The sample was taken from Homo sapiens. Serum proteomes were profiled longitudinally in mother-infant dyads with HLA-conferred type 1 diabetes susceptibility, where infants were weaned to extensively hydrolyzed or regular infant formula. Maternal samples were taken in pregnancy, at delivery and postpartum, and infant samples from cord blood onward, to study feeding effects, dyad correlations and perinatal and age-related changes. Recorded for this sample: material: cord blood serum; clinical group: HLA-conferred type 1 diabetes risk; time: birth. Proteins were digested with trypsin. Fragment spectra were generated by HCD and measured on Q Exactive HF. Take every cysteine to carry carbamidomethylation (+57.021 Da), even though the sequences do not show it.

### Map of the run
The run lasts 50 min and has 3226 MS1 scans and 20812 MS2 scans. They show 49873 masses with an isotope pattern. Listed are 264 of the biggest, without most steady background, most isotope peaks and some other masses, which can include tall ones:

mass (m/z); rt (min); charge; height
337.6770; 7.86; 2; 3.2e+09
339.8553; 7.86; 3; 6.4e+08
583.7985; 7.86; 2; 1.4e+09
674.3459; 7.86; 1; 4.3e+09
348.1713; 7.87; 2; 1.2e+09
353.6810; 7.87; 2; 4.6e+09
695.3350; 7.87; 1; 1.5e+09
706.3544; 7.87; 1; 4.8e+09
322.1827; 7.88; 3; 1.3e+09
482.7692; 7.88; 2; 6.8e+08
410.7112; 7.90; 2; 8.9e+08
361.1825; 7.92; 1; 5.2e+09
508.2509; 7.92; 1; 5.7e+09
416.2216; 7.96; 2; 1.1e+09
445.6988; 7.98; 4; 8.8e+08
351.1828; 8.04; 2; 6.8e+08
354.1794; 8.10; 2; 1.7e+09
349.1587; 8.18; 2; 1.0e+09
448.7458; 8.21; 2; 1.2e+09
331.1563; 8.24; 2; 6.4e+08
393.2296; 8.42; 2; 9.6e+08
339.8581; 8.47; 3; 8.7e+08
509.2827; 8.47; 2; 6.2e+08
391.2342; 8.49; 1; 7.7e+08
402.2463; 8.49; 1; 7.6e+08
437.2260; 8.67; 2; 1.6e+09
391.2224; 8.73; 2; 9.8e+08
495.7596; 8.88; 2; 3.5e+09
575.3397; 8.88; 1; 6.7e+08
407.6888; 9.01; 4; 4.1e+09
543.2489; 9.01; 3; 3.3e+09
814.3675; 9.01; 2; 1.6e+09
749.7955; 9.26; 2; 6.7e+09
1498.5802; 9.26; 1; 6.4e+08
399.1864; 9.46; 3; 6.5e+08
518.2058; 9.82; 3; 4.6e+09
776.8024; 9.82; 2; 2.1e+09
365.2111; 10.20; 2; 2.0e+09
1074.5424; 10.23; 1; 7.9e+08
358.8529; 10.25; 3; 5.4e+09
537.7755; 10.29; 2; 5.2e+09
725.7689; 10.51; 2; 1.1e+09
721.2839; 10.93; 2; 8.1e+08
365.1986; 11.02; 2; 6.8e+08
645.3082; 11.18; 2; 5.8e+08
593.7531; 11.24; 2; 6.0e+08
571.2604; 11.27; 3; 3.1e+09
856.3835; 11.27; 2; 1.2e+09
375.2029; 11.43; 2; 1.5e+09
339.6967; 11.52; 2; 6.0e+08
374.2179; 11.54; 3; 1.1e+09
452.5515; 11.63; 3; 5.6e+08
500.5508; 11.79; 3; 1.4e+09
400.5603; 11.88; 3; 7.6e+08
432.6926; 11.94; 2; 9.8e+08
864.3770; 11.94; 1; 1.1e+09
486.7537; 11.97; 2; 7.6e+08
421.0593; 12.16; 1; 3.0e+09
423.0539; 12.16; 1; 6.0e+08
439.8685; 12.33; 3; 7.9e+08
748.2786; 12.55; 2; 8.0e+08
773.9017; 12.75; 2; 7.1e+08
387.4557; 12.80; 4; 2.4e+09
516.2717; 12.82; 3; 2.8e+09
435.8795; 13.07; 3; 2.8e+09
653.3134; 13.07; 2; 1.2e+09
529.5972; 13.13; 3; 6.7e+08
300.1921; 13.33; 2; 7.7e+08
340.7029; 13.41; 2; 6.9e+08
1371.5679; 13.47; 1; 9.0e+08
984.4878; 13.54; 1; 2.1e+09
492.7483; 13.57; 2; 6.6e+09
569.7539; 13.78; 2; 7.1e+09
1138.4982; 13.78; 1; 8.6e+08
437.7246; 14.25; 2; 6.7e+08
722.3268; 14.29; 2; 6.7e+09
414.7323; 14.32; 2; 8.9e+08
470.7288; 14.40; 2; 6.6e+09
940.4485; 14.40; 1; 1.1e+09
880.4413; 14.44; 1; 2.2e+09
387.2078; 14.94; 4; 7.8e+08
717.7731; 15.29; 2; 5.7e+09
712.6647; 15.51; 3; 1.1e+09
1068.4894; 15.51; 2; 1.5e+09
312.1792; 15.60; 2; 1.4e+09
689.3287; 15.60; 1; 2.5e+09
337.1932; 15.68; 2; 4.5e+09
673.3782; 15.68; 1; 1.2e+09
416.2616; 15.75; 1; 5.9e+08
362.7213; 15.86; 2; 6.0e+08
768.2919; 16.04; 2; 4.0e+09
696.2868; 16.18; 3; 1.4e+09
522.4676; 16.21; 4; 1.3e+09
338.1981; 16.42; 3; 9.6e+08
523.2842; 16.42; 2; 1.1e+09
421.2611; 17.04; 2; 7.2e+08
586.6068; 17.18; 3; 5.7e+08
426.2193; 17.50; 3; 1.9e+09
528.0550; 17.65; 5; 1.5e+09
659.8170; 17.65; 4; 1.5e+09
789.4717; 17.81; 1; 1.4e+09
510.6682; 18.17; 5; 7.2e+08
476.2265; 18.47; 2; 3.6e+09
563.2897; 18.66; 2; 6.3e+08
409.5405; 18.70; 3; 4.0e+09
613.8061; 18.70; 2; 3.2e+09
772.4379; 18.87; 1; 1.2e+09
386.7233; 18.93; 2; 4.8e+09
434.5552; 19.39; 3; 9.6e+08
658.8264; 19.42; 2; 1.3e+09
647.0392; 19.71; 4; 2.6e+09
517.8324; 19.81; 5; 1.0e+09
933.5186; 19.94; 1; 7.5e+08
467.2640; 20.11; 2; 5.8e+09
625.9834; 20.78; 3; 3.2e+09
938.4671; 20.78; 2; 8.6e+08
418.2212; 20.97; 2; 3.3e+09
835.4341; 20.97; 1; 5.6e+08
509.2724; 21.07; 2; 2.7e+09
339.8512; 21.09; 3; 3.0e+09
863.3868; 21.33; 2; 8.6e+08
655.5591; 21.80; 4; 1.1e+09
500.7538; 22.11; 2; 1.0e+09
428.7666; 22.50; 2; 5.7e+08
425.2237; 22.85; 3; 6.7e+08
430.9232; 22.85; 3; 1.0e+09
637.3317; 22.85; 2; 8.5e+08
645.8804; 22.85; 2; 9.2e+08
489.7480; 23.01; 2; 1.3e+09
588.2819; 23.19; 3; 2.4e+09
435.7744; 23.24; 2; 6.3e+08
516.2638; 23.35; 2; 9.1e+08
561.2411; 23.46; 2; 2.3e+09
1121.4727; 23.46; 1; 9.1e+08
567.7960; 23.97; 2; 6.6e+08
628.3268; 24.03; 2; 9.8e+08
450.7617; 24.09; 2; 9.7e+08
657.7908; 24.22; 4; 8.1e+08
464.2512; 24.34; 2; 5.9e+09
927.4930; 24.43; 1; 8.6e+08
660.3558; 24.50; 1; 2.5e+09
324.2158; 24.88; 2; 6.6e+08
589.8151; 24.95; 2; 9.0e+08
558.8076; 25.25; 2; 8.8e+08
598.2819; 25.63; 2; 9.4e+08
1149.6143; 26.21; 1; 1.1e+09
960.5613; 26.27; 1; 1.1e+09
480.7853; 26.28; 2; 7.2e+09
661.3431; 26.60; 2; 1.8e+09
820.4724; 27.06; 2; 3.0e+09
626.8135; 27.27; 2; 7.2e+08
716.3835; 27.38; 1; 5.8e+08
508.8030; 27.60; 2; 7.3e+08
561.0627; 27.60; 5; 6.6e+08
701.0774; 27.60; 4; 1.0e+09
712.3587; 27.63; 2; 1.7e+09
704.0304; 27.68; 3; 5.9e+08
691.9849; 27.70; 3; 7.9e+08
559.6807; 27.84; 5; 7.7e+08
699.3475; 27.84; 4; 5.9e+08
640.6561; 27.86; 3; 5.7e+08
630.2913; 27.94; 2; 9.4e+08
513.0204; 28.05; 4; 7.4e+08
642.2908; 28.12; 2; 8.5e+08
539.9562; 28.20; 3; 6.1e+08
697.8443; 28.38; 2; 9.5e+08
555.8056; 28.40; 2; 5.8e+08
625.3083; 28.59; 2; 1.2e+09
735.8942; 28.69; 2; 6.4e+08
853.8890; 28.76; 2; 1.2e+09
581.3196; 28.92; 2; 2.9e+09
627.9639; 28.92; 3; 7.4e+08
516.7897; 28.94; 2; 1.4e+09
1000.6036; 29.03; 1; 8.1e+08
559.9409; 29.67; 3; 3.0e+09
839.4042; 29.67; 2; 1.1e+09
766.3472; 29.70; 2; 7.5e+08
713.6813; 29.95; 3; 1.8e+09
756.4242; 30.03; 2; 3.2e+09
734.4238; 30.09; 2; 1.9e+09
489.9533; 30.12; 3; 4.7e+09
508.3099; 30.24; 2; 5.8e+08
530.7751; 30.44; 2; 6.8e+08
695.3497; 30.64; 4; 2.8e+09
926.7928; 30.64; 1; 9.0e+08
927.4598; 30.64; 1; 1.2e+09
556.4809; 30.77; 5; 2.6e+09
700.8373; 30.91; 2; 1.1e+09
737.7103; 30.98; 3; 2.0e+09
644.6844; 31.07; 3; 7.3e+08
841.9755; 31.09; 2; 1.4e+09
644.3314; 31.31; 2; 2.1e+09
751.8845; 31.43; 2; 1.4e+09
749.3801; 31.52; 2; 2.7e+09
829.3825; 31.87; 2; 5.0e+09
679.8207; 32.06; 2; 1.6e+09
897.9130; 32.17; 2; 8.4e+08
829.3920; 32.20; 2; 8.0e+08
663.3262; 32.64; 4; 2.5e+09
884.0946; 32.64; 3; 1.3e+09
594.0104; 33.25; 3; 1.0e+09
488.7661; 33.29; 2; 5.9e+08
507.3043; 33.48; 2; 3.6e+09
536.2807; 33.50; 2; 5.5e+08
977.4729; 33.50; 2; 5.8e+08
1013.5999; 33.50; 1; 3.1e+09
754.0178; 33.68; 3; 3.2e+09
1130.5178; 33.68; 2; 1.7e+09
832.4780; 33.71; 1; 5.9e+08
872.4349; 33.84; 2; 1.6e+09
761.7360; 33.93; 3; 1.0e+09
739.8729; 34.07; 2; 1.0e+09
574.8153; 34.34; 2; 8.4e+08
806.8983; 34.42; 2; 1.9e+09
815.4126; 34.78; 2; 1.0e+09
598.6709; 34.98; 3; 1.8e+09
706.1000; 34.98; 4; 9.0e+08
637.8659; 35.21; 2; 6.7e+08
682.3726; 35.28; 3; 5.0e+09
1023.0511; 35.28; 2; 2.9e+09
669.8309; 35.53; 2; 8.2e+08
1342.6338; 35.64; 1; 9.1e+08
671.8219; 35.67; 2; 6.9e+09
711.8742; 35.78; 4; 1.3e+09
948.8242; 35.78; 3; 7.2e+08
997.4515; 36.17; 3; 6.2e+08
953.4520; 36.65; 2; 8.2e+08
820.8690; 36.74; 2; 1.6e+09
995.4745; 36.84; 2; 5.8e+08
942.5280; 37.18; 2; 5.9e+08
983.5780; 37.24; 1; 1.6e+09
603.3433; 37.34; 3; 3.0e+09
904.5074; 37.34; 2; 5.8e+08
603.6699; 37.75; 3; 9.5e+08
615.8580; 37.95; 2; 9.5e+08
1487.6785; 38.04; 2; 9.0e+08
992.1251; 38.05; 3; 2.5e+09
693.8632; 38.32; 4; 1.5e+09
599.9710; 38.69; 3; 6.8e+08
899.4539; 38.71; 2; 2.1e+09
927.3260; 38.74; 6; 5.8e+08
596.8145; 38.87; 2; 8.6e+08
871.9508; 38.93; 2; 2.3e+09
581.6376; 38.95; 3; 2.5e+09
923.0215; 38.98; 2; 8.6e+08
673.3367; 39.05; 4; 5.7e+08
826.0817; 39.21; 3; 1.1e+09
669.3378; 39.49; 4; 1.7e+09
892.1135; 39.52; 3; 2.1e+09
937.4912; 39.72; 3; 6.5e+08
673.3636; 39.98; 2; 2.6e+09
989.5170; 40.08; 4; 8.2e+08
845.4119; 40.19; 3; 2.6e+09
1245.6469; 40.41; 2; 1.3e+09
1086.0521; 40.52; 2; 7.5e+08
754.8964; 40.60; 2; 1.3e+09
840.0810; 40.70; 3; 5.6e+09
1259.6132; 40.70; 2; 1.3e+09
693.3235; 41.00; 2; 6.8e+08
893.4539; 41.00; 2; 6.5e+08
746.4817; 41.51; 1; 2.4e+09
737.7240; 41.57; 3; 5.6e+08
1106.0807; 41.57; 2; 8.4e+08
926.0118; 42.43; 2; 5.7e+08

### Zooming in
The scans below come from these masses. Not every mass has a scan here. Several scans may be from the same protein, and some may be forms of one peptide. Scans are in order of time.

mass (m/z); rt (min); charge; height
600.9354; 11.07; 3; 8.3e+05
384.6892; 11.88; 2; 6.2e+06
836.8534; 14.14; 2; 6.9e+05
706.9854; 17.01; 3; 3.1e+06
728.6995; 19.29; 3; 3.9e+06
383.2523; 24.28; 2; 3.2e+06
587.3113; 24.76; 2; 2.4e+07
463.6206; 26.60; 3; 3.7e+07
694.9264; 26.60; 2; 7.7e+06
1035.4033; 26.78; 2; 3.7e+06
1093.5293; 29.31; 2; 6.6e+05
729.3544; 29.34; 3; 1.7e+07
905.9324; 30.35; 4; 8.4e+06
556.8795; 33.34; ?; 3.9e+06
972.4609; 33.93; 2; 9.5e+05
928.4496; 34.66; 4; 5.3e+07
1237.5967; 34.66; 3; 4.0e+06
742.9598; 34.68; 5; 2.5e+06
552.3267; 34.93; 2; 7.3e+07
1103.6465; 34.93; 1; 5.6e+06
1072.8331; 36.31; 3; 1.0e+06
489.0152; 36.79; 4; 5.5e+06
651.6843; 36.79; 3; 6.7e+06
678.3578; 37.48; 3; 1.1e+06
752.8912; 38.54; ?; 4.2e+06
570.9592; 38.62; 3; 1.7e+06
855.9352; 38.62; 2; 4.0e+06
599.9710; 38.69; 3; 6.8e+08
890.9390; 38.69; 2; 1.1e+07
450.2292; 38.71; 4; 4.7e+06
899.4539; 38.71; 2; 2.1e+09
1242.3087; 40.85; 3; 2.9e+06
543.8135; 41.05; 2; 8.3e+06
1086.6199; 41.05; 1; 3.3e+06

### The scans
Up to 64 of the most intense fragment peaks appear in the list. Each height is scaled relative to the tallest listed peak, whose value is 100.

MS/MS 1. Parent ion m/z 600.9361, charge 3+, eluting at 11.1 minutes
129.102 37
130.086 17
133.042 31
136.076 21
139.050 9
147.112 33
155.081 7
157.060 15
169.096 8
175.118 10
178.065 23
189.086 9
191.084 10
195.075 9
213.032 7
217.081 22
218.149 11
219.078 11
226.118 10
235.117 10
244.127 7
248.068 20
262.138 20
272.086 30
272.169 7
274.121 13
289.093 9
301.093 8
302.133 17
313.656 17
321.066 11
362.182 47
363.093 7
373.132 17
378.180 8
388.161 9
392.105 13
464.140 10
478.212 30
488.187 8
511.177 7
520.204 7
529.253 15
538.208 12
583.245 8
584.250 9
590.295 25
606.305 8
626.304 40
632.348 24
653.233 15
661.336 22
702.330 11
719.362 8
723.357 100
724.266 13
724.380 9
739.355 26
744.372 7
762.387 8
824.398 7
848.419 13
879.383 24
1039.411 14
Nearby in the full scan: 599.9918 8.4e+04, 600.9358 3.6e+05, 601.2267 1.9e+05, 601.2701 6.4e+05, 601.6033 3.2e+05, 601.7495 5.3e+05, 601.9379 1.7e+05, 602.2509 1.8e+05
Likeliest peptide: KM(ox)AATAATCCQLSEDK, probability 99%
Ion assignments: 147.112 -> y1; 262.138 -> y2; 478.212 -> y4; 719.362 -> y6; 879.383 -> y7; 1039.411 -> y8; 520.204 -> y8^2; 590.295 -> b6; 661.336 -> b7; 762.387 -> b8; 129.102 -> y1-H2O; 130.086 -> y1-NH3; 244.127 -> y2-H2O; 702.330 -> y6-NH3; 744.372 -> b8-H2O; 133.042 -> Imm-C(cam)

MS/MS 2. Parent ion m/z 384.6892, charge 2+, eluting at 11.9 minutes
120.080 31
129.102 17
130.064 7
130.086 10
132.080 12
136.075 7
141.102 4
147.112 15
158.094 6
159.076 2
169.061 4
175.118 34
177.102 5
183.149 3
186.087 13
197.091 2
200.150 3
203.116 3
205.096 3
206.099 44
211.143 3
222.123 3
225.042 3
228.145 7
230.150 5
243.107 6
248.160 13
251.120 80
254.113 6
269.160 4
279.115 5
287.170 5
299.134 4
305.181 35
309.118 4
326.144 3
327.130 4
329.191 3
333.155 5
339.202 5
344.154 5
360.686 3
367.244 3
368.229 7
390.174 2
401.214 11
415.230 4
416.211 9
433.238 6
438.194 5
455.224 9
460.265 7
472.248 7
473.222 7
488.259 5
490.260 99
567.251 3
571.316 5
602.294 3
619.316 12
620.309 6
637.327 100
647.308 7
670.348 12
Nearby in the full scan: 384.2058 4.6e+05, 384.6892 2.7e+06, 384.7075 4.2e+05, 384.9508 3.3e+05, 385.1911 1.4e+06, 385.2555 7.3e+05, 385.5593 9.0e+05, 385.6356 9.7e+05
Likeliest peptide: MFGQGTK, probability 99%
Ion assignments: 147.112 -> y1; 248.160 -> y2; 305.181 -> y3; 433.238 -> y4; 490.260 -> y5; 637.327 -> y6; 279.115 -> b2; 129.102 -> y1-H2O; 130.086 -> y1-NH3; 230.150 -> y2-H2O; 287.170 -> y3-H2O; 415.230 -> y4-H2O; 416.211 -> y4-NH3; 472.248 -> y5-H2O; 619.316 -> y6-H2O; 251.120 -> a2; 159.076 -> GT internal; 177.102 -> FG-CO internal; 186.087 -> GQ internal; 205.096 -> FG internal; 243.107 -> GQG internal; 333.155 -> FGQ internal; 344.154 -> GQGT internal; 390.174 -> FGQG internal; 120.080 -> Imm-F

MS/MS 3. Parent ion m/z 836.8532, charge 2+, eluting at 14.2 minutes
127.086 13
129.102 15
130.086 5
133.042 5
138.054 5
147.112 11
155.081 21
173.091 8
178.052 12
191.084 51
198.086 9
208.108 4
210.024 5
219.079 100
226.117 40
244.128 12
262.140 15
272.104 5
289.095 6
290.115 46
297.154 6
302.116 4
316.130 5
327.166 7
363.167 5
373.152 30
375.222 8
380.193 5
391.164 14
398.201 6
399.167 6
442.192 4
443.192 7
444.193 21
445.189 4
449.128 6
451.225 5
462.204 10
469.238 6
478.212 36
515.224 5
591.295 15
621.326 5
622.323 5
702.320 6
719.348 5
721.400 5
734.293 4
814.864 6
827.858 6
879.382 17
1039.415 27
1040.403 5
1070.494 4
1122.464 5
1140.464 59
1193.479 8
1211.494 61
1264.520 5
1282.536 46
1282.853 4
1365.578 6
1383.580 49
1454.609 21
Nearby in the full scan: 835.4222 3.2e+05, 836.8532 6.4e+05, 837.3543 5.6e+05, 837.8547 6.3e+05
Relative to scan 1, this peptide measures about 128.09 Da lighter. Shared peaks include that scan's y1, y2, y4, y6, y7 and y8. Moved by the same mass: that scan's b6 to 462.204 (b5 here).
Likeliest peptide: M(ox)AATAATCCQLSEDK, probability 99%
Ion assignments: 147.112 -> y1; 262.140 -> y2; 478.212 -> y4; 591.295 -> y5; 719.348 -> y6; 879.382 -> y7; 1039.415 -> y8; 1140.464 -> y9; 1211.494 -> y10; 1383.580 -> y12; 1454.609 -> y13; 219.079 -> b2; 290.115 -> b3; 391.164 -> b4; 462.204 -> b5; 1282.536 -> b12; 129.102 -> y1-H2O; 130.086 -> y1-NH3; 244.128 -> y2-H2O; 702.320 -> y6-NH3; 1122.464 -> y9-H2O; 1193.479 -> y10-H2O; 1365.578 -> y12-H2O; 155.081 -> b2-CH4SO; 226.117 -> b3-CH4SO; 272.104 -> b3-H2O; 327.166 -> b4-CH4SO; 373.152 -> b4-H2O; 398.201 -> b5-CH4SO; 444.193 -> b5-H2O; 469.238 -> b6-CH4SO; 515.224 -> b6-H2O; 1264.520 -> b12-H2O; 191.084 -> a2; 363.167 -> a4; 173.091 -> AT internal; 289.095 -> CQ internal; 445.189 -> LSED internal; 133.042 -> Imm-C(cam)

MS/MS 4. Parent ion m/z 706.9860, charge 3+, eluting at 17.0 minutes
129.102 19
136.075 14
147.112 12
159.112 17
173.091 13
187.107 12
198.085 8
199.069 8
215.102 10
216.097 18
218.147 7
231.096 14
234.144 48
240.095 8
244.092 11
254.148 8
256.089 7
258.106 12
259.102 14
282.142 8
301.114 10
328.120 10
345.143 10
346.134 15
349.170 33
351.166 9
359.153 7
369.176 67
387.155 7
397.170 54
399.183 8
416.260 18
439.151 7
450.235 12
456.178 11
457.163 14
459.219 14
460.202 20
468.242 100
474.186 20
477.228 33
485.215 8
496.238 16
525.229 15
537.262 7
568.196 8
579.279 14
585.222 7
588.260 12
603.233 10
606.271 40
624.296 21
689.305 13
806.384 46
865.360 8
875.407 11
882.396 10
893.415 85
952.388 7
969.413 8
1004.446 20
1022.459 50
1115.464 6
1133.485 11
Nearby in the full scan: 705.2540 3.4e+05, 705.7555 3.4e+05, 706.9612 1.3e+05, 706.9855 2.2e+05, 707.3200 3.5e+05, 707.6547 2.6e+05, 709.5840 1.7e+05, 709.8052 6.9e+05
Likeliest peptide: VDN(-nh3)ALQSGNSQESVTEQDSK, probability 70%
Ion assignments: 147.112 -> y1; 234.144 -> y2; 349.170 -> y3; 477.228 -> y4; 606.271 -> y5; 806.384 -> y7; 893.415 -> y8; 1022.459 -> y9; 215.102 -> b2; 496.238 -> b5; 624.296 -> b6; 882.396 -> b9; 969.413 -> b10; 129.102 -> y1-H2O; 459.219 -> y4-H2O; 460.202 -> y4-NH3; 588.260 -> y5-H2O; 689.305 -> y6-H2O; 875.407 -> y8-H2O; 1004.446 -> y9-H2O; 1133.485 -> y10-NH3; 865.360 -> b9-NH3; 952.388 -> b10-NH3; 187.107 -> a2; 468.242 -> a5; 198.085 -> QS-H2O internal; 216.097 -> QS internal; 231.096 -> TE internal; 240.095 -> QE-H2O internal; 244.092 -> QD internal; 258.106 -> QE internal; 259.102 -> SGN internal; 282.142 -> N(-nh3)AL internal; 346.134 -> SGNS internal; 359.153 -> TEQ internal; 397.170 -> DN(-nh3)AL internal

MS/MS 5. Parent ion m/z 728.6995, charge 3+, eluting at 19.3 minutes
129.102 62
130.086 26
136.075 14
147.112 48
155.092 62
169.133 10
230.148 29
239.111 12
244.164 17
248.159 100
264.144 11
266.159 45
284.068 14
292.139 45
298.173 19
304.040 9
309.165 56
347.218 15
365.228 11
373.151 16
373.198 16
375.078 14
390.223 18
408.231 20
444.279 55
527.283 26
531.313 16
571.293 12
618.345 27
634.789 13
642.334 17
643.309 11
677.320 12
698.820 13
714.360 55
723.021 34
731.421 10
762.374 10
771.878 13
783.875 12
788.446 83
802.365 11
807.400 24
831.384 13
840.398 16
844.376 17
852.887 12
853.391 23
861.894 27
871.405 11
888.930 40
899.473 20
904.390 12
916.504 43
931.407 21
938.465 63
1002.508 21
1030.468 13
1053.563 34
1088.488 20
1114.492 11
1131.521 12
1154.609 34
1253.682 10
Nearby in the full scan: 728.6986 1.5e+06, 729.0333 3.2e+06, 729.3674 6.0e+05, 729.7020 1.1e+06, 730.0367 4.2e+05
Likeliest peptide: (carb)-HKVYACEVTHQGLSSPVTK, probability 45%; HK(carb)VYACEVTHQGLSSPVTK, probability 40%
The fragments leave the site open.
Ion assignments, taking the likeliest candidate: 147.112 -> y1; 248.159 -> y2; 444.279 -> y4; 531.313 -> y5; 266.159 -> y5^2; 618.345 -> y6; 731.421 -> y7; 788.446 -> y8; 916.504 -> y9; 1053.563 -> y10; 527.283 -> y10^2; 1154.609 -> y11; 1253.682 -> y12; 771.878 -> y14^2; 807.400 -> y15^2; 888.930 -> y16^2; 938.465 -> y17^2; 1002.508 -> y18^2; 309.165 -> b2; 408.231 -> b3; 571.293 -> b4; 642.334 -> b5; 802.365 -> b6; 931.407 -> b7; 1030.468 -> b8; 1131.521 -> b9; 634.789 -> b10^2; 698.820 -> b11^2; 783.875 -> b13^2; 129.102 -> y1-H2O; 130.086 -> y1-NH3; 230.148 -> y2-H2O; 899.473 -> y9-NH3; 292.139 -> b2-NH3; 390.223 -> b3-H2O; 1114.492 -> b9-NH3; 861.894 -> b15-H2O^2; 723.021 -> precursor-NH3^3; 239.111 -> TH internal; 298.173 -> PVT internal; 136.075 -> Imm-Y

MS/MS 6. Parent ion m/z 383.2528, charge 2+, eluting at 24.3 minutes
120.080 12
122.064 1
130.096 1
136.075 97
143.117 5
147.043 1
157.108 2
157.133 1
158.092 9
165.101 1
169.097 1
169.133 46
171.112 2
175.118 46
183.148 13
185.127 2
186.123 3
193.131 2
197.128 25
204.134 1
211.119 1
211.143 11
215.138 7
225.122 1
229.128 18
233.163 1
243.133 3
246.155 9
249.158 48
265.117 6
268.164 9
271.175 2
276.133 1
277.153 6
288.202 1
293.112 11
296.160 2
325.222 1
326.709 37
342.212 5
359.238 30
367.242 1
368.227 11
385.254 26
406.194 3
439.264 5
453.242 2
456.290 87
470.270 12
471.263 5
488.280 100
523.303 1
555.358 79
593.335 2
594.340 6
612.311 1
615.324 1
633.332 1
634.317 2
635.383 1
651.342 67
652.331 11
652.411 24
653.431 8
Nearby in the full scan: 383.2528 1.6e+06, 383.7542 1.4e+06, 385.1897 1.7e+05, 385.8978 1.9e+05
Likeliest peptide: LPVAPLR, probability 99%
Ion assignments: 175.118 -> y1; 288.202 -> y2; 385.254 -> y3; 456.290 -> y4; 555.358 -> y5; 652.411 -> y6; 326.709 -> y6^2; 211.143 -> b2; 157.108 -> y1-H2O; 158.092 -> y1-NH3; 271.175 -> y2-NH3; 367.242 -> y3-H2O; 368.227 -> y3-NH3; 439.264 -> y4-NH3; 635.383 -> y6-NH3; 193.131 -> b2-H2O; 183.148 -> a2; 268.164 -> PVA internal

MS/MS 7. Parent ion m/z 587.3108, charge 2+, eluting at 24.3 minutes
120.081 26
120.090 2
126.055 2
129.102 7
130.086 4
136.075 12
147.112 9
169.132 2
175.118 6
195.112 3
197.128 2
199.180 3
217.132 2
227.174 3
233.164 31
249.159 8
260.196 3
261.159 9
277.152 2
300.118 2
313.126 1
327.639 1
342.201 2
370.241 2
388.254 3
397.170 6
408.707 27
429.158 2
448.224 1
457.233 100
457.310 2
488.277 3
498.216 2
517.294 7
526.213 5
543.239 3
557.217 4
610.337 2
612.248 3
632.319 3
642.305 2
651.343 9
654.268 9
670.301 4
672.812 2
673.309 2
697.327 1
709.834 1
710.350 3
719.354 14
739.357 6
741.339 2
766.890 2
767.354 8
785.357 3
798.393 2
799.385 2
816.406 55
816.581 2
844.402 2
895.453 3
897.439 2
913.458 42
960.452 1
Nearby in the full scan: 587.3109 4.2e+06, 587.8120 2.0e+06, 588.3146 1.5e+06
Likeliest peptide: IFPPSDEQLK, probability 99%
Ion assignments: 147.112 -> y1; 260.196 -> y2; 388.254 -> y3; 517.294 -> y4; 632.319 -> y5; 719.354 -> y6; 816.406 -> y7; 408.707 -> y7^2; 913.458 -> y8; 457.233 -> y8^2; 261.159 -> b2; 129.102 -> y1-H2O; 130.086 -> y1-NH3; 370.241 -> y3-H2O; 798.393 -> y7-H2O; 799.385 -> y7-NH3; 895.453 -> y8-H2O; 448.224 -> y8-H2O^2; 233.164 -> a2; 195.112 -> PP internal; 300.118 -> PSD internal; 397.170 -> PPSD internal; 429.158 -> PSDE internal; 526.213 -> PPSDE internal; 557.217 -> PSDEQ internal; 654.268 -> PPSDEQ internal; 670.301 -> PSDEQL internal; 120.081 -> Imm-F

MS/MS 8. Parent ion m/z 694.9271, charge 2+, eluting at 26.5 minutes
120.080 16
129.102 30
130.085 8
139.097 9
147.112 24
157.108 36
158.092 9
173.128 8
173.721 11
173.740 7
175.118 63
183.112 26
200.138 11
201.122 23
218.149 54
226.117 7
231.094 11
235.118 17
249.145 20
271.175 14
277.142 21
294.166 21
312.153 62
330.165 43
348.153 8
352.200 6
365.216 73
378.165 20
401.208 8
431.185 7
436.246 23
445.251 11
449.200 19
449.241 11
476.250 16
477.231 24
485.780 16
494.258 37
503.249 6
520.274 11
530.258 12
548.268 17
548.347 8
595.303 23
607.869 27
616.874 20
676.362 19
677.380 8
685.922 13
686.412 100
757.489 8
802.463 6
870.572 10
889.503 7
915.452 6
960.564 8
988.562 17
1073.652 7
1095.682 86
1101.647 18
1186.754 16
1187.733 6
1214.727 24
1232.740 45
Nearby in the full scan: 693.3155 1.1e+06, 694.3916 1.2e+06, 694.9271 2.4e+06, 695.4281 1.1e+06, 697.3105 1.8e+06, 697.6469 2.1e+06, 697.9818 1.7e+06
Likeliest peptide: RHPQLAVSVILR, probability 99%
Ion assignments: 175.118 -> y1; 757.489 -> y7; 870.572 -> y8; 1095.682 -> y10; 548.347 -> y10^2; 1232.740 -> y11; 616.874 -> y11^2; 294.166 -> b2; 352.200 -> b6^2; 802.463 -> b7; 889.503 -> b8; 445.251 -> b8^2; 988.562 -> b9; 1101.647 -> b10; 1214.727 -> b11; 607.869 -> b11^2; 157.108 -> y1-H2O; 158.092 -> y1-NH3; 271.175 -> y2-NH3; 277.142 -> b2-NH3; 436.246 -> b8-H2O^2; 485.780 -> b9-H2O^2; 960.564 -> a9; 1073.652 -> a10; 685.922 -> precursor-H2O^2; 686.412 -> precursor-NH3^2; 226.117 -> PQ internal; 235.118 -> HP internal

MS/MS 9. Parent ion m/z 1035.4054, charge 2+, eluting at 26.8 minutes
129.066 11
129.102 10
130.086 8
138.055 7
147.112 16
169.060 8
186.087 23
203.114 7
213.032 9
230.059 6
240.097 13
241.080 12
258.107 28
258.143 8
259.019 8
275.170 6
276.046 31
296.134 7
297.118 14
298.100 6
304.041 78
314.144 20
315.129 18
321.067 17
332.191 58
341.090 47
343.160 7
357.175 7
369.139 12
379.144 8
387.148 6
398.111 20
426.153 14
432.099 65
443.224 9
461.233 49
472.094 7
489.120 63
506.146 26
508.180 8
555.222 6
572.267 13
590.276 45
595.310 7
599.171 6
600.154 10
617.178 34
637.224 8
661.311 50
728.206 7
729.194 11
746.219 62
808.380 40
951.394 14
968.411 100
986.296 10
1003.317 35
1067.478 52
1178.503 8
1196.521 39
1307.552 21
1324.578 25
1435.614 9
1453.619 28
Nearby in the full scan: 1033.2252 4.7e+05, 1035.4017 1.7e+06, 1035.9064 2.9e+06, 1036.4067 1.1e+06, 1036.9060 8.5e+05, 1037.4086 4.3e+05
Likeliest peptide: CCQ(-nh3)GQEQEVCFAEEGQK, probability 70%; CCQGQ(-nh3)EQEVCFAEEGQK, probability 5%
The fragments leave the site open.
Ion assignments, taking the likeliest candidate: 147.112 -> y1; 275.170 -> y2; 332.191 -> y3; 461.233 -> y4; 590.276 -> y5; 661.311 -> y6; 808.380 -> y7; 968.411 -> y8; 1067.478 -> y9; 1196.521 -> y10; 1324.578 -> y11; 1453.619 -> y12; 321.067 -> b2; 432.099 -> b3; 489.120 -> b4; 617.178 -> b5; 746.219 -> b6; 1003.317 -> b8; 129.102 -> y1-H2O; 130.086 -> y1-NH3; 258.143 -> y2-NH3; 443.224 -> y4-H2O; 572.267 -> y5-H2O; 1178.503 -> y10-H2O; 1307.552 -> y11-NH3; 1435.614 -> y12-H2O; 472.094 -> b4-NH3; 599.171 -> b5-H2O; 600.154 -> b5-NH3; 728.206 -> b6-H2O; 729.194 -> b6-NH3; 986.296 -> b8-NH3; 169.060 -> Q(-nh3)G internal; 186.087 -> GQ internal; 240.097 -> QE-H2O internal; 258.107 -> QE internal; 297.118 -> Q(-nh3)GQ internal; 315.129 -> GQE internal; 357.175 -> QEV internal; 369.139 -> EQE-H2O internal; 379.144 -> CFA internal; 387.148 -> EQE internal; 508.180 -> CFAE internal

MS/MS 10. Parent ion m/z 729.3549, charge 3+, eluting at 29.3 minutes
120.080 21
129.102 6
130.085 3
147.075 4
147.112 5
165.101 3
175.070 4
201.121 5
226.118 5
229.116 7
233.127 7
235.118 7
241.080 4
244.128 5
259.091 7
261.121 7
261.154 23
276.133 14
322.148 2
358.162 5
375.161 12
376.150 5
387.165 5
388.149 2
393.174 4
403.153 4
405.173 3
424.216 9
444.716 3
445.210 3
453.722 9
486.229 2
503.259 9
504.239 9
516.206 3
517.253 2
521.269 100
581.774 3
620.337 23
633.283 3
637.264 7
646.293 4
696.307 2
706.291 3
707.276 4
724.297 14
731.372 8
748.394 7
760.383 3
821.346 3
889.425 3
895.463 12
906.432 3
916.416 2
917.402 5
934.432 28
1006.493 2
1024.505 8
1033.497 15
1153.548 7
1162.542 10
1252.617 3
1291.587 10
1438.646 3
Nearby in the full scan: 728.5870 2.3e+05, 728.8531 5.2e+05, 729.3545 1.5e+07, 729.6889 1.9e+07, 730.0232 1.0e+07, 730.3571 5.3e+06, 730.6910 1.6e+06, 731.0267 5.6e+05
Likeliest peptide: SSNNPHSPIVEEFQVPYNK, probability 99%
Ion assignments: 147.112 -> y1; 261.154 -> y2; 424.216 -> y3; 521.269 -> y4; 620.337 -> y5; 748.394 -> y6; 895.463 -> y7; 1024.505 -> y8; 1153.548 -> y9; 1252.617 -> y10; 1006.493 -> y17^2; 175.070 -> b2; 403.153 -> b4; 637.264 -> b6; 724.297 -> b7; 821.346 -> b8; 934.432 -> b9; 1033.497 -> b10; 517.253 -> b10^2; 1162.542 -> b11; 581.774 -> b11^2; 1291.587 -> b12; 646.293 -> b12^2; 1438.646 -> b13; 129.102 -> y1-H2O; 130.085 -> y1-NH3; 244.128 -> y2-NH3; 503.259 -> y4-H2O; 504.239 -> y4-NH3; 731.372 -> y6-NH3; 706.291 -> b7-H2O; 707.276 -> b7-NH3; 916.416 -> b9-H2O; 917.402 -> b9-NH3; 147.075 -> a2; 261.121 -> a3; 375.161 -> a4; 906.432 -> a9; 201.121 -> VE-CO internal; 229.116 -> VE internal; 235.118 -> PH internal; 241.080 -> EE-H2O internal; 259.091 -> EE internal; 276.133 -> FQ internal; 322.148 -> PHS internal; 387.165 -> EFQ-H2O internal; 405.173 -> EFQ internal; 120.080 -> Imm-F

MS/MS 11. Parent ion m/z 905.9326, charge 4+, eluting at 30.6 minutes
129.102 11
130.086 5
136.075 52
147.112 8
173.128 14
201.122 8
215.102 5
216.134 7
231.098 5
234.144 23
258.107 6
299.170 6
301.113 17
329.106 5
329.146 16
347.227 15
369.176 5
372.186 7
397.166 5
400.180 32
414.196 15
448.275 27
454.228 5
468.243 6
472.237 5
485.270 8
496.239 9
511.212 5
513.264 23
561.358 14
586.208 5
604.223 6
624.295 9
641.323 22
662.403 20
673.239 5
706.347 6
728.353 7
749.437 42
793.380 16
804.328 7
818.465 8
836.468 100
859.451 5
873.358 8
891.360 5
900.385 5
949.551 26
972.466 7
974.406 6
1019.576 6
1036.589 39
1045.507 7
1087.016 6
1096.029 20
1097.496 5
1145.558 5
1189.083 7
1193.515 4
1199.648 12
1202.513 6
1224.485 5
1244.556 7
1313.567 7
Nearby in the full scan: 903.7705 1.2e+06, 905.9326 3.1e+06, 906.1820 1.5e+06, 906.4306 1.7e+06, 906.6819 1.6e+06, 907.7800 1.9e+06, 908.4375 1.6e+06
Likeliest peptide: VDNALQSGNSQESVTEQDSKDSTYSLSSTLTLSK selected as M+1, probability 85%
Ion assignments: 147.112 -> y1; 234.144 -> y2; 347.227 -> y3; 448.275 -> y4; 561.358 -> y5; 662.403 -> y6; 749.437 -> y7; 836.468 -> y8; 949.551 -> y9; 1036.589 -> y10; 1199.648 -> y11; 1045.507 -> y19^2; 1096.029 -> y20^2; 1145.558 -> y21^2; 1189.083 -> y22^2; 215.102 -> b2; 329.146 -> b3; 400.180 -> b4; 513.264 -> b5; 641.323 -> b6; 728.353 -> b7; 129.102 -> y1-H2O; 130.086 -> y1-NH3; 216.134 -> y2-H2O; 818.465 -> y8-H2O; 972.466 -> y18-NH3^2; 1087.016 -> y20-H2O^2; 496.239 -> b5-NH3; 624.295 -> b6-NH3; 1202.513 -> b23-NH3^2; 372.186 -> a4; 485.270 -> a5; 173.128 -> VT-CO internal; 201.122 -> VT internal; 231.098 -> TE internal; 258.107 -> QE internal; 299.170 -> NAL internal; 301.113 -> DNA internal; 414.196 -> DNAL internal; 136.075 -> Imm-Y

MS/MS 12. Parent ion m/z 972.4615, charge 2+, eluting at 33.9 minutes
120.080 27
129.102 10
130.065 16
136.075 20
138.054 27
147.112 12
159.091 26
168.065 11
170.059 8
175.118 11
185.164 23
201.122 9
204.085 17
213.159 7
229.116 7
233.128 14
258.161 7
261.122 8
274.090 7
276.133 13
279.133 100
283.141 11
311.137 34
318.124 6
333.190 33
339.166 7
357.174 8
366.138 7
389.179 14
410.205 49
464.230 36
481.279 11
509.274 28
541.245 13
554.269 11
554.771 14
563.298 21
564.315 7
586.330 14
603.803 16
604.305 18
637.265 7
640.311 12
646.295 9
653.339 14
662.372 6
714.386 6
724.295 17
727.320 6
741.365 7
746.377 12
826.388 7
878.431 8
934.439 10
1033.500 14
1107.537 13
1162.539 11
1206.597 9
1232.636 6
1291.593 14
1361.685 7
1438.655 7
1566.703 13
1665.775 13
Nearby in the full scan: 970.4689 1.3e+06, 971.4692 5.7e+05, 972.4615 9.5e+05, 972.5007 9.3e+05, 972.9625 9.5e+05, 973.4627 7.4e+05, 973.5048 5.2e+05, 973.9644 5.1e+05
Compared with scan 10, this peptide measures about 242.13 Da lighter. Recurring here: scan 10's b6, b7, b9, b10, b11, b12, b12^2 and b13. Moved by the same mass: scan 10's y4 to 279.133 (y2 here).
Likeliest peptide: SSNNPHSPIVEEFQVPY, probability 99%
Ion assignments: 279.133 -> y2; 637.265 -> b6; 724.295 -> b7; 934.439 -> b9; 1033.500 -> b10; 1162.539 -> b11; 1291.593 -> b12; 646.295 -> b12^2; 1438.655 -> b13; 1566.703 -> b14; 1665.775 -> b15; 261.122 -> a3; 120.080 -> Imm-F; 136.075 -> Imm-Y

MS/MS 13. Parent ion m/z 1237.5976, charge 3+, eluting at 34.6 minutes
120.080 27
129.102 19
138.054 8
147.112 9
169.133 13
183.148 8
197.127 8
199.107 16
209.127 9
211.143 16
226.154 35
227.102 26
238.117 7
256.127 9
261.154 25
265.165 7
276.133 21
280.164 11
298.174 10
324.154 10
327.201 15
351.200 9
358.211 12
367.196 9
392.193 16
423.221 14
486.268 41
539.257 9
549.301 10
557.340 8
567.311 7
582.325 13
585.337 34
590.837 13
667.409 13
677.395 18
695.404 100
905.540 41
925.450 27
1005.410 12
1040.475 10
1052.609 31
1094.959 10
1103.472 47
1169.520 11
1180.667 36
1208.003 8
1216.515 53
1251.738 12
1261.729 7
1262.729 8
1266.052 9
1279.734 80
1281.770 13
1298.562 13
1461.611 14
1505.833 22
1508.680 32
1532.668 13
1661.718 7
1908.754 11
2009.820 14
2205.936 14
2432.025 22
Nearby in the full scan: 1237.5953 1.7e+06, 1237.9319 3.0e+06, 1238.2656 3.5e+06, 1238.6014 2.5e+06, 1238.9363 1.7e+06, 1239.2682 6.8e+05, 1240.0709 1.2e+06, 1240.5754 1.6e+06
Likeliest peptide: KPTPASIPLFQVPEPVTSCEAYEEDRETFMNK, probability 99%
Ion assignments: 147.112 -> y1; 261.154 -> y2; 392.193 -> y3; 539.257 -> y4; 925.450 -> y7; 1040.475 -> y8; 1169.520 -> y9; 1298.562 -> y10; 1461.611 -> y11; 1532.668 -> y12; 1908.754 -> y15; 2009.820 -> y16; 1005.410 -> y16^2; 2205.936 -> y18; 1103.472 -> y18^2; 2432.025 -> y20; 1216.515 -> y20^2; 1266.052 -> y21^2; 1508.680 -> y25^2; 226.154 -> b2; 327.201 -> b3; 582.325 -> b6; 695.404 -> b7; 905.540 -> b9; 1052.609 -> b10; 1180.667 -> b11; 590.837 -> b11^2; 1279.734 -> b12; 1505.833 -> b14; 129.102 -> y1-H2O; 1094.959 -> y18-NH3^2; 1208.003 -> y20-NH3^2; 209.127 -> b2-NH3; 677.395 -> b7-H2O; 1261.729 -> b12-H2O; 667.409 -> a7; 1251.738 -> a12; 169.133 -> VP-CO internal; 183.148 -> IP-CO internal; 197.127 -> VP internal; 199.107 -> PT internal; 211.143 -> IP internal; 227.102 -> PE internal; 238.117 -> PAS-H2O internal; 256.127 -> PAS internal; 276.133 -> FQ internal; 280.164 -> SIP-H2O internal; 298.174 -> SIP internal; 324.154 -> PEP internal; 358.211 -> PLF internal; 367.196 -> PTPA internal; 423.221 -> VPEP internal; 486.268 -> PLFQ internal; 567.311 -> PTPASI internal; 585.337 -> PLFQV internal; 120.080 -> Imm-F; 1262.729 -> b12-H2O 13C

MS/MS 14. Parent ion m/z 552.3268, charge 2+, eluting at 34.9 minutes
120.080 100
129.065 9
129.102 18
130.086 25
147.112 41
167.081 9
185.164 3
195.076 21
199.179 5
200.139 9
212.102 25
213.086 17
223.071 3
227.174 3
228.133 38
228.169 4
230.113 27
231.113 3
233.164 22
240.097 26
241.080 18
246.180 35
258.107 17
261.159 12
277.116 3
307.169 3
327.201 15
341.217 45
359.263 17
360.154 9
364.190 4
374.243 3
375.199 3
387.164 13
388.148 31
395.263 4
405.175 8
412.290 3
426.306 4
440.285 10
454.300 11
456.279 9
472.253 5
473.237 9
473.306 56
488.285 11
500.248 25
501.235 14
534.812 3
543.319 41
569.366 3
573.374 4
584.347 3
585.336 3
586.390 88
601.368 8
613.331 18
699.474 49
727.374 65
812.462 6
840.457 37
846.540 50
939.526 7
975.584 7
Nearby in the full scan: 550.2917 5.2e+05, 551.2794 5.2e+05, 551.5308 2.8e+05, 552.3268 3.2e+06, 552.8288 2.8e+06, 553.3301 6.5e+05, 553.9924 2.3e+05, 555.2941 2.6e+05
Likeliest peptide: QEFLINLVK, probability 99%
Ion assignments: 147.112 -> y1; 246.180 -> y2; 359.263 -> y3; 473.306 -> y4; 586.390 -> y5; 699.474 -> y6; 846.540 -> y7; 975.584 -> y8; 258.107 -> b2; 405.175 -> b3; 129.102 -> y1-H2O; 130.086 -> y1-NH3; 228.169 -> y2-H2O; 456.279 -> y4-NH3; 569.366 -> y5-NH3; 240.097 -> b2-H2O; 241.080 -> b2-NH3; 387.164 -> b3-H2O; 388.148 -> b3-NH3; 500.248 -> b4-H2O; 501.235 -> b4-NH3; 613.331 -> b5-H2O; 727.374 -> b6-H2O; 840.457 -> b7-H2O; 939.526 -> b8-H2O; 230.113 -> a2; 543.319 -> precursor-H2O^2; 199.179 -> LI-CO internal; 200.139 -> IN-CO internal; 227.174 -> LI internal; 228.133 -> IN internal; 233.164 -> FL-CO internal; 261.159 -> FL internal; 277.116 -> EF internal; 327.201 -> NLV internal; 341.217 -> LIN internal; 374.243 -> FLI internal; 440.285 -> INLV internal; 454.300 -> LINL internal; 488.285 -> FLIN internal; 120.080 -> Imm-F

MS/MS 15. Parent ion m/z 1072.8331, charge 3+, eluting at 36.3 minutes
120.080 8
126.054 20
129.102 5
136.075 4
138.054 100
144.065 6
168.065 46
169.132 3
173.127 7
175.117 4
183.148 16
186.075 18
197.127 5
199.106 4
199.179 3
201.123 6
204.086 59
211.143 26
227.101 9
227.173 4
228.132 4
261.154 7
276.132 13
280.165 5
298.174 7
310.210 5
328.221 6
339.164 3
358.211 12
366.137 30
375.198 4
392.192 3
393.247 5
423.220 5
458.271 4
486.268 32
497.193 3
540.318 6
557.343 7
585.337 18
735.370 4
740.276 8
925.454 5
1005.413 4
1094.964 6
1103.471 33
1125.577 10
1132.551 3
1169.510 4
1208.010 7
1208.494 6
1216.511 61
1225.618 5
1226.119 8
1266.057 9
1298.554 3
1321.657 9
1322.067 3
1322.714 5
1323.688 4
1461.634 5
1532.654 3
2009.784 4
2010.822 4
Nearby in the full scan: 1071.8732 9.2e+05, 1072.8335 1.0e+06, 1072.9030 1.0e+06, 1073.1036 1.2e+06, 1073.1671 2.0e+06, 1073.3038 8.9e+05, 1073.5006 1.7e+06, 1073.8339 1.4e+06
Compared with scan 13, this peptide measures about 494.29 Da lighter. The peaks in common include scan 13's y10, y11, y12, y16, y16^2, y18^2, y20^2 and y21^2.
Likeliest peptide: SIPLFQVPEPVTSCEAYEEDRETFMNK, probability 99%
Ion assignments: 261.154 -> y2; 392.192 -> y3; 925.454 -> y7; 1169.510 -> y9; 1298.554 -> y10; 1461.634 -> y11; 1532.654 -> y12; 2009.784 -> y16; 1005.413 -> y16^2; 1103.471 -> y18^2; 1216.511 -> y20^2; 1266.057 -> y21^2; 201.123 -> b2; 298.174 -> b3; 129.102 -> y1-H2O; 1094.964 -> y18-NH3^2; 1208.010 -> y20-NH3^2; 280.165 -> b3-H2O; 393.247 -> b4-H2O; 540.318 -> b5-H2O; 173.127 -> a2; 358.211 -> PLF internal; 375.198 -> FQV internal; 423.220 -> VPEP internal; 486.268 -> PLFQ internal; 585.337 -> PLFQV internal; 120.080 -> Imm-F; 136.075 -> Imm-Y

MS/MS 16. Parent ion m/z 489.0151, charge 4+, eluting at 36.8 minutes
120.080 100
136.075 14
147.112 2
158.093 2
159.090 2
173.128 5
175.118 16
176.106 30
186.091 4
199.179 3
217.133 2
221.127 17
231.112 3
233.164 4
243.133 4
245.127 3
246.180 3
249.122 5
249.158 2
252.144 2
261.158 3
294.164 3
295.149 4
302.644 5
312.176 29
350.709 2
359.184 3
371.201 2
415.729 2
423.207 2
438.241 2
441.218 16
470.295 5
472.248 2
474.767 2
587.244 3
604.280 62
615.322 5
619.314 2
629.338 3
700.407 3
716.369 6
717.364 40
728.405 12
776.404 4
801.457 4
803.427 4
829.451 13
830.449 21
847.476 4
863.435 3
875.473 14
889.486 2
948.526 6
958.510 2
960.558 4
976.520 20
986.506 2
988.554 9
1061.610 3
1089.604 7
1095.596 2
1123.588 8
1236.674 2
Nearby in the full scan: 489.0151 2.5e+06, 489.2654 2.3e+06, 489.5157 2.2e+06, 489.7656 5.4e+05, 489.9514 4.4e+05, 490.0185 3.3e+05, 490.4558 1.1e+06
Likeliest peptide: FTVDRPFLFLIYEHR, probability 99%
Ion assignments: 175.118 -> y1; 312.176 -> y2; 441.218 -> y3; 604.280 -> y4; 302.644 -> y4^2; 717.364 -> y5; 359.184 -> y5^2; 830.449 -> y6; 415.729 -> y6^2; 803.427 -> y12^2; 249.122 -> b2; 619.314 -> b5; 716.369 -> b6; 863.435 -> b7; 976.520 -> b8; 1123.588 -> b9; 1236.674 -> b10; 158.093 -> y1-NH3; 294.164 -> y2-H2O; 295.149 -> y2-NH3; 423.207 -> y3-H2O; 231.112 -> b2-H2O; 958.510 -> b8-H2O; 221.127 -> a2; 948.526 -> a8; 1095.596 -> a9; 217.133 -> PF-CO internal; 233.164 -> FL-CO internal; 245.127 -> PF internal; 261.158 -> FL internal; 371.201 -> VDR internal; 472.248 -> TVDR internal; 120.080 -> Imm-F; 136.075 -> Imm-Y

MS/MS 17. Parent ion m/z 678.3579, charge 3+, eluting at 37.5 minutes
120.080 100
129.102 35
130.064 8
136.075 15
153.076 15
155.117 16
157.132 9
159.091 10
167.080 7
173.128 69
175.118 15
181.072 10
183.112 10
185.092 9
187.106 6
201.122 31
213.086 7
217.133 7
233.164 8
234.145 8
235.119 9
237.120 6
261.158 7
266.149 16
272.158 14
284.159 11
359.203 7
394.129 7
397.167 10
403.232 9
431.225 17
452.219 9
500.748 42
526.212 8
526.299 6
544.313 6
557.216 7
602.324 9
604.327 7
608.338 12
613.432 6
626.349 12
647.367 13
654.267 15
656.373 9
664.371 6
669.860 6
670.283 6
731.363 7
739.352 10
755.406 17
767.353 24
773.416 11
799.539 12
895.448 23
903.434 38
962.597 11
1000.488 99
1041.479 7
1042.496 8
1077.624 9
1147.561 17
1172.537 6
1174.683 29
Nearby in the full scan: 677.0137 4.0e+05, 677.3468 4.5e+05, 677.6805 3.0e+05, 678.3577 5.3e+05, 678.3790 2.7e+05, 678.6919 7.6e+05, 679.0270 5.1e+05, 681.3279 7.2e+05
Likeliest peptide: TVAAPSVFIFPPSDEQLKS, probability 99%
Ion assignments: 234.145 -> y2; 604.327 -> y5; 903.434 -> y8; 452.219 -> y8^2; 1000.488 -> y9; 500.748 -> y9^2; 1147.561 -> y10; 201.122 -> b2; 272.158 -> b3; 626.349 -> b7; 773.416 -> b8; 183.112 -> b2-H2O; 608.338 -> b7-H2O; 755.406 -> b8-H2O; 173.128 -> a2; 167.080 -> PS-H2O internal; 185.092 -> PS internal; 187.106 -> SV internal; 233.164 -> FI-CO internal; 261.158 -> FI internal; 266.149 -> PSV-H2O internal; 284.159 -> PSV internal; 397.167 -> PPSD internal; 431.225 -> PSVF internal; 526.212 -> PPSDE internal; 544.313 -> PSVFI internal; 557.216 -> PSDEQ internal; 654.267 -> PPSDEQ internal; 120.080 -> Imm-F

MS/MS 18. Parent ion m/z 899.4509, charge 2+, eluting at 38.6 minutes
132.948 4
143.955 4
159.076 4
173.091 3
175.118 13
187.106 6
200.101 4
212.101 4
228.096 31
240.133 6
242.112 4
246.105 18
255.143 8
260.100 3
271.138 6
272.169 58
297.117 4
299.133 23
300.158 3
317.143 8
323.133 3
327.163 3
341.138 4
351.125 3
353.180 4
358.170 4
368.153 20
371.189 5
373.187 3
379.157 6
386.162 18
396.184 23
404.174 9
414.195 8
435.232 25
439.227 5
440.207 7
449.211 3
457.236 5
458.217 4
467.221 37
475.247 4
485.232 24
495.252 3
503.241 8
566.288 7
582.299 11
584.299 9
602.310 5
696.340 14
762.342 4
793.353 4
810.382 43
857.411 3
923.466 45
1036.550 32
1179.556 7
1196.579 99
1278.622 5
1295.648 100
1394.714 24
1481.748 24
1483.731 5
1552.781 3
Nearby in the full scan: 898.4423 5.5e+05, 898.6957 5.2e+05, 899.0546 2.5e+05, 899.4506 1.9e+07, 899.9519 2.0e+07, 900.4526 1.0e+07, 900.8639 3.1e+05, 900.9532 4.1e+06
Likeliest peptide: SGTASVVCLLNNFYPR, probability 99%
Ion assignments: 175.118 -> y1; 272.169 -> y2; 435.232 -> y3; 582.299 -> y4; 696.340 -> y5; 810.382 -> y6; 923.466 -> y7; 1036.550 -> y8; 1196.579 -> y9; 1295.648 -> y10; 1394.714 -> y11; 1481.748 -> y12; 1552.781 -> y13; 246.105 -> b3; 317.143 -> b4; 404.174 -> b5; 503.241 -> b6; 602.310 -> b7; 762.342 -> b8; 255.143 -> y2-NH3; 793.353 -> y6-NH3; 1179.556 -> y9-NH3; 1278.622 -> y10-NH3; 228.096 -> b3-H2O; 299.133 -> b4-H2O; 386.162 -> b5-H2O; 485.232 -> b6-H2O; 584.299 -> b7-H2O; 857.411 -> b9-H2O; 475.247 -> a6; 159.076 -> GT internal; 173.091 -> TA internal; 187.106 -> SV internal; 373.187 -> VCL internal

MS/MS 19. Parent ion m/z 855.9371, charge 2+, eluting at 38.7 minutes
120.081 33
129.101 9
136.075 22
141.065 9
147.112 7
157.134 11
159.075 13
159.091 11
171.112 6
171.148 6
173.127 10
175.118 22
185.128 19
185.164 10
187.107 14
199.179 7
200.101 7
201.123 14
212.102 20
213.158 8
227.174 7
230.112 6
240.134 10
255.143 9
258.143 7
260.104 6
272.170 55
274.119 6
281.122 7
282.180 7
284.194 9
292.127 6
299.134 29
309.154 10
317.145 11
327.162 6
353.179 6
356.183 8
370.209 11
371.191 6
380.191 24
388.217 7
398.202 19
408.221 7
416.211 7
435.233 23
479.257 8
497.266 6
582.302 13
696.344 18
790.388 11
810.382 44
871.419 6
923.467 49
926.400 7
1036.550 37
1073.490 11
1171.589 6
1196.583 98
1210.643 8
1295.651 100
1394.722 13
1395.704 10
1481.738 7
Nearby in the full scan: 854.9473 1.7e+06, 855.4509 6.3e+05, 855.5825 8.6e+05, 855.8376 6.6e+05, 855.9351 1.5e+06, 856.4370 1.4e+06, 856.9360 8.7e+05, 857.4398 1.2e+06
Relative to scan 18, this peptide measures about 87.03 Da lighter. Recurring here: that scan's y5, y6, y7, y8, y9, y10, y11 and y12. Shifted by that mass: that scan's b3 to 159.075 (b2 here), b4 to 230.112 (b3 here), b5 to 317.145 (b4 here), b6 to 416.211 (b5 here).
Likeliest peptide: GTASVVCLLNNFYPR, probability 99%
Ion assignments: 175.118 -> y1; 272.170 -> y2; 435.233 -> y3; 582.302 -> y4; 696.344 -> y5; 810.382 -> y6; 923.467 -> y7; 1036.550 -> y8; 1196.583 -> y9; 1295.651 -> y10; 1394.722 -> y11; 1481.738 -> y12; 159.075 -> b2; 230.112 -> b3; 317.145 -> b4; 416.211 -> b5; 255.143 -> y2-NH3; 141.065 -> b2-H2O; 212.102 -> b3-H2O; 299.134 -> b4-H2O; 398.202 -> b5-H2O; 497.266 -> b6-H2O; 388.217 -> a5; 187.107 -> SV internal; 199.179 -> LL-CO internal; 227.174 -> LL internal; 240.134 -> ASV-H2O internal; 258.143 -> ASV internal; 260.104 -> VC internal; 274.119 -> CL internal; 120.081 -> Imm-F; 136.075 -> Imm-Y

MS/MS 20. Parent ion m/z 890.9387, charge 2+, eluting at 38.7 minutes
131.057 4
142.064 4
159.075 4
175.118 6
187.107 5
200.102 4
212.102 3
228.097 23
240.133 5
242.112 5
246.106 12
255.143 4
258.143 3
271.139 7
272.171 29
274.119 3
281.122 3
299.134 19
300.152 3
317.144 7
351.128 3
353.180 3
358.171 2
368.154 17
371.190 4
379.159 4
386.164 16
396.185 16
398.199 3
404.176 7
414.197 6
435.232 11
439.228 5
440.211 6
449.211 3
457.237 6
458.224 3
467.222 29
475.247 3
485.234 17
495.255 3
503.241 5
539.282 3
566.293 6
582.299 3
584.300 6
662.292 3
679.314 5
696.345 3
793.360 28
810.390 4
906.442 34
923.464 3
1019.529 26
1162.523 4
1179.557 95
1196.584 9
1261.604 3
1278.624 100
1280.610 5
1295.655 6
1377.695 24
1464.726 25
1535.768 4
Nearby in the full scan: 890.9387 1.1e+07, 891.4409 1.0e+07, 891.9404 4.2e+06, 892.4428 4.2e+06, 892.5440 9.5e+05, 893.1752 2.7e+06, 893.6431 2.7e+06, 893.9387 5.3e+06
Likeliest peptide: no peptide assigned

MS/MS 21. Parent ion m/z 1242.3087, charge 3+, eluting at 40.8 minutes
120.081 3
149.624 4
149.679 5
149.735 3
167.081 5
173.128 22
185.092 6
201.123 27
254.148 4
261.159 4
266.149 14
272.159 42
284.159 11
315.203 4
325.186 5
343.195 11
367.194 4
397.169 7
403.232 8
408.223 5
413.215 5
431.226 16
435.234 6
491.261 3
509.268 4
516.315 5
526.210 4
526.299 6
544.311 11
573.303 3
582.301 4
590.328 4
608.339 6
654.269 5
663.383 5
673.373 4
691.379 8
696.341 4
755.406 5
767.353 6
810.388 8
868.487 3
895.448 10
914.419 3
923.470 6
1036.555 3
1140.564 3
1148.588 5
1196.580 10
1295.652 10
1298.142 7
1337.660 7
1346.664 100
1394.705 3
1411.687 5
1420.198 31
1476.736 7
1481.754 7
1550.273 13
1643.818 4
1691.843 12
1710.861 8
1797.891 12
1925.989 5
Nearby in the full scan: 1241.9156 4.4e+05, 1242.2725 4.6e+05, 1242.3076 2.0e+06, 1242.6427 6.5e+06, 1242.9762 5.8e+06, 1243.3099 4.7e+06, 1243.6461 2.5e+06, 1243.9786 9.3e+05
Compared with scan 17, the neutral mass is about 1691.85 Da heavier. Recurring here: that scan's b2 and b3. Shifted by that mass, divided by the ion's charge: scan 17's y2 to 1925.989 (y17 here), y8^2 to 1298.142 (y23^2 here), y9^2 to 1346.664 (y24^2 here).
Likeliest peptide: TVAAPSVFIFPPSDEQLKSGTASVVCLLNNFYPR, probability 99%
Ion assignments: 435.234 -> y3; 582.301 -> y4; 696.341 -> y5; 810.388 -> y6; 923.470 -> y7; 1036.555 -> y8; 1196.580 -> y9; 1295.652 -> y10; 1394.705 -> y11; 1481.754 -> y12; 1710.861 -> y15; 1797.891 -> y16; 1925.989 -> y17; 1148.588 -> y20^2; 1298.142 -> y23^2; 1346.664 -> y24^2; 1420.198 -> y25^2; 1476.736 -> y26^2; 1550.273 -> y27^2; 1691.843 -> y30^2; 201.123 -> b2; 272.159 -> b3; 343.195 -> b4; 1337.660 -> y24-H2O^2; 1411.687 -> y25-NH3^2; 254.148 -> b3-H2O; 325.186 -> b4-H2O; 509.268 -> b6-H2O; 608.339 -> b7-H2O; 755.406 -> b8-H2O; 868.487 -> b9-H2O; 173.128 -> a2; 315.203 -> a4; 167.081 -> PS-H2O internal; 185.092 -> PS internal; 261.159 -> FI internal; 266.149 -> PSV-H2O internal; 284.159 -> PSV internal; 397.169 -> PPSD internal; 431.226 -> PSVF internal; 526.210 -> PPSDE internal; 544.311 -> PSVFI internal; 654.269 -> PPSDEQ internal; 691.379 -> PSVFIF internal; 120.081 -> Imm-F

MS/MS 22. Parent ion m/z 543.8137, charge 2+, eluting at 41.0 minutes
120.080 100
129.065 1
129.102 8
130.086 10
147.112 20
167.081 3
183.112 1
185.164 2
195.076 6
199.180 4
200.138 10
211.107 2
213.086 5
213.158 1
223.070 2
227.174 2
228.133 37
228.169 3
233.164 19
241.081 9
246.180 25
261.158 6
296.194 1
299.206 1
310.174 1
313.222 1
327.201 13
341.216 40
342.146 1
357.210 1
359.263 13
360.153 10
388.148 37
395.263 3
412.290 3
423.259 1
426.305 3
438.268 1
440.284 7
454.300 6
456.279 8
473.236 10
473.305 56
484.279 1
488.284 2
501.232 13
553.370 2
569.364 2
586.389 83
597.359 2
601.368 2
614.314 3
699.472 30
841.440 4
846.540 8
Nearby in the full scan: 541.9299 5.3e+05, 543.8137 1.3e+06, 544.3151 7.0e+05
Compared with scan 14, the neutral mass is about 17.03 Da lighter. Recurring here: scan 14's y1, y2, y3, y4, y5, y6 and y7. Shifted by that mass: scan 14's b2 to 241.081, b3 to 388.148.
Likeliest peptide: (pyro)-QEFLINLVK, probability 99%
Ion assignments: 147.112 -> y1; 246.180 -> y2; 359.263 -> y3; 473.305 -> y4; 586.389 -> y5; 699.472 -> y6; 846.540 -> y7; 241.081 -> b2; 388.148 -> b3; 501.232 -> b4; 614.314 -> b5; 841.440 -> b7; 129.102 -> y1-H2O; 130.086 -> y1-NH3; 228.169 -> y2-H2O; 456.279 -> y4-NH3; 569.364 -> y5-NH3; 223.070 -> b2-H2O; 213.086 -> a2; 360.153 -> a3; 473.236 -> a4; 185.164 -> LV-CO internal; 199.180 -> LI-CO internal; 200.138 -> IN-CO internal; 213.158 -> LV internal; 227.174 -> LI internal; 228.133 -> IN internal; 233.164 -> FL-CO internal; 261.158 -> FL internal; 327.201 -> NLV internal; 341.216 -> LIN internal; 440.284 -> INLV internal; 454.300 -> LINL internal; 488.284 -> FLIN internal; 120.080 -> Imm-F

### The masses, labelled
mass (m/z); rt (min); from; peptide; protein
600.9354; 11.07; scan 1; KM(ox)AATAATCCQLSEDK; AFP
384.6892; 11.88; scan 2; MFGQGTK; Immunoglobulin kappa light chain (P0DOX7)
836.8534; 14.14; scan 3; M(ox)AATAATCCQLSEDK; AFP
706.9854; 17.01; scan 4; VDN(-nh3)ALQSGNSQESVTEQDSK (uncertain); Immunoglobulin kappa light chain (P0DOX7) (or a close relative), if the peptide is right
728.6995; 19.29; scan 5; (carb)-HKVYACEVTHQGLSSPVTK (only a guess); Immunoglobulin kappa light chain (P0DOX7) (or a close relative), if the peptide is right
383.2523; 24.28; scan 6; LPVAPLR; C1S
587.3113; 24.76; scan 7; IFPPSDEQLK; Immunoglobulin kappa light chain (P0DOX7) (or a close relative)
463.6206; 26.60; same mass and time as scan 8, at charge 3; RHPQLAVSVILR; AFP
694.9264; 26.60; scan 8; RHPQLAVSVILR; AFP
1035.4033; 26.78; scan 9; CCQ(-nh3)GQEQEVCFAEEGQK (uncertain); AFP, if the peptide is right
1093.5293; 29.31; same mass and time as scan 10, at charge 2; SSNNPHSPIVEEFQVPYNK; C1S
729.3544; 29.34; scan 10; SSNNPHSPIVEEFQVPYNK; C1S
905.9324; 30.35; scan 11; VDNALQSGNSQESVTEQDSKDSTYSLSSTLTLSK selected as M+1; Immunoglobulin kappa light chain (P0DOX7) (or a close relative)
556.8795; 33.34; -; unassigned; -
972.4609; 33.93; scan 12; SSNNPHSPIVEEFQVPY; C1S
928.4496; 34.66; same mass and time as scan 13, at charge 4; KPTPASIPLFQVPEPVTSCEAYEEDRETFMNK; AFP
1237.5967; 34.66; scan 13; KPTPASIPLFQVPEPVTSCEAYEEDRETFMNK; AFP
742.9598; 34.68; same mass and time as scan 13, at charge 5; KPTPASIPLFQVPEPVTSCEAYEEDRETFMNK; AFP
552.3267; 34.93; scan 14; QEFLINLVK; AFP
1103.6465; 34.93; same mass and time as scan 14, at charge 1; QEFLINLVK; AFP
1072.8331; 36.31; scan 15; SIPLFQVPEPVTSCEAYEEDRETFMNK; AFP
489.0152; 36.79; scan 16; FTVDRPFLFLIYEHR; SERPIND1
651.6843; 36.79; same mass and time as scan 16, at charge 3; FTVDRPFLFLIYEHR; SERPIND1
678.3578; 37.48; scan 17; TVAAPSVFIFPPSDEQLKS; Immunoglobulin kappa light chain (P0DOX7) (or a close relative)
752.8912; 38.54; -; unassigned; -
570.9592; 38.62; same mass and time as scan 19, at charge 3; GTASVVCLLNNFYPR; Immunoglobulin kappa light chain (P0DOX7) (or a close relative)
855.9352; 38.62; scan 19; GTASVVCLLNNFYPR; Immunoglobulin kappa light chain (P0DOX7) (or a close relative)
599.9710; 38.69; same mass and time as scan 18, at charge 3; SGTASVVCLLNNFYPR; Immunoglobulin kappa light chain (P0DOX7) (or a close relative)
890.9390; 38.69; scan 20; unassigned; -
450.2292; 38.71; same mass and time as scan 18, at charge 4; SGTASVVCLLNNFYPR; Immunoglobulin kappa light chain (P0DOX7) (or a close relative)
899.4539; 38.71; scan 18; SGTASVVCLLNNFYPR; Immunoglobulin kappa light chain (P0DOX7) (or a close relative)
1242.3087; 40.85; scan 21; TVAAPSVFIFPPSDEQLKSGTASVVCLLNNFYPR; Immunoglobulin kappa light chain (P0DOX7) (or a close relative)
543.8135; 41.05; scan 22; (pyro)-QEFLINLVK; AFP
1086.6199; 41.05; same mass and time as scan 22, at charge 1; (pyro)-QEFLINLVK; AFP

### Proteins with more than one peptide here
- Scans 1, 3, 8, 13, 14, 15 and 22: 6 peptides of Alpha-fetoprotein (AFP, P02771). These scans cover residues 130-161, 361-372, 453-468 and 550-558 of its 609 residues. Scan 9 may belong here too.
- Scans 2, 7, 11, 17, 18, 19 and 21: 7 peptides of Immunoglobulin kappa light chain (P0DOX7). These scans cover residues 97-103, 109-142 and 150-183 of its 214 residues. 6 of the peptides could also come from a close relative. Scans 4 and 5 may belong here too.
- Scans 6, 10 and 12: 3 peptides of Complement C1s subcomponent (C1S, P09871). These scans cover residues 87-105 and 587-593 of its 688 residues.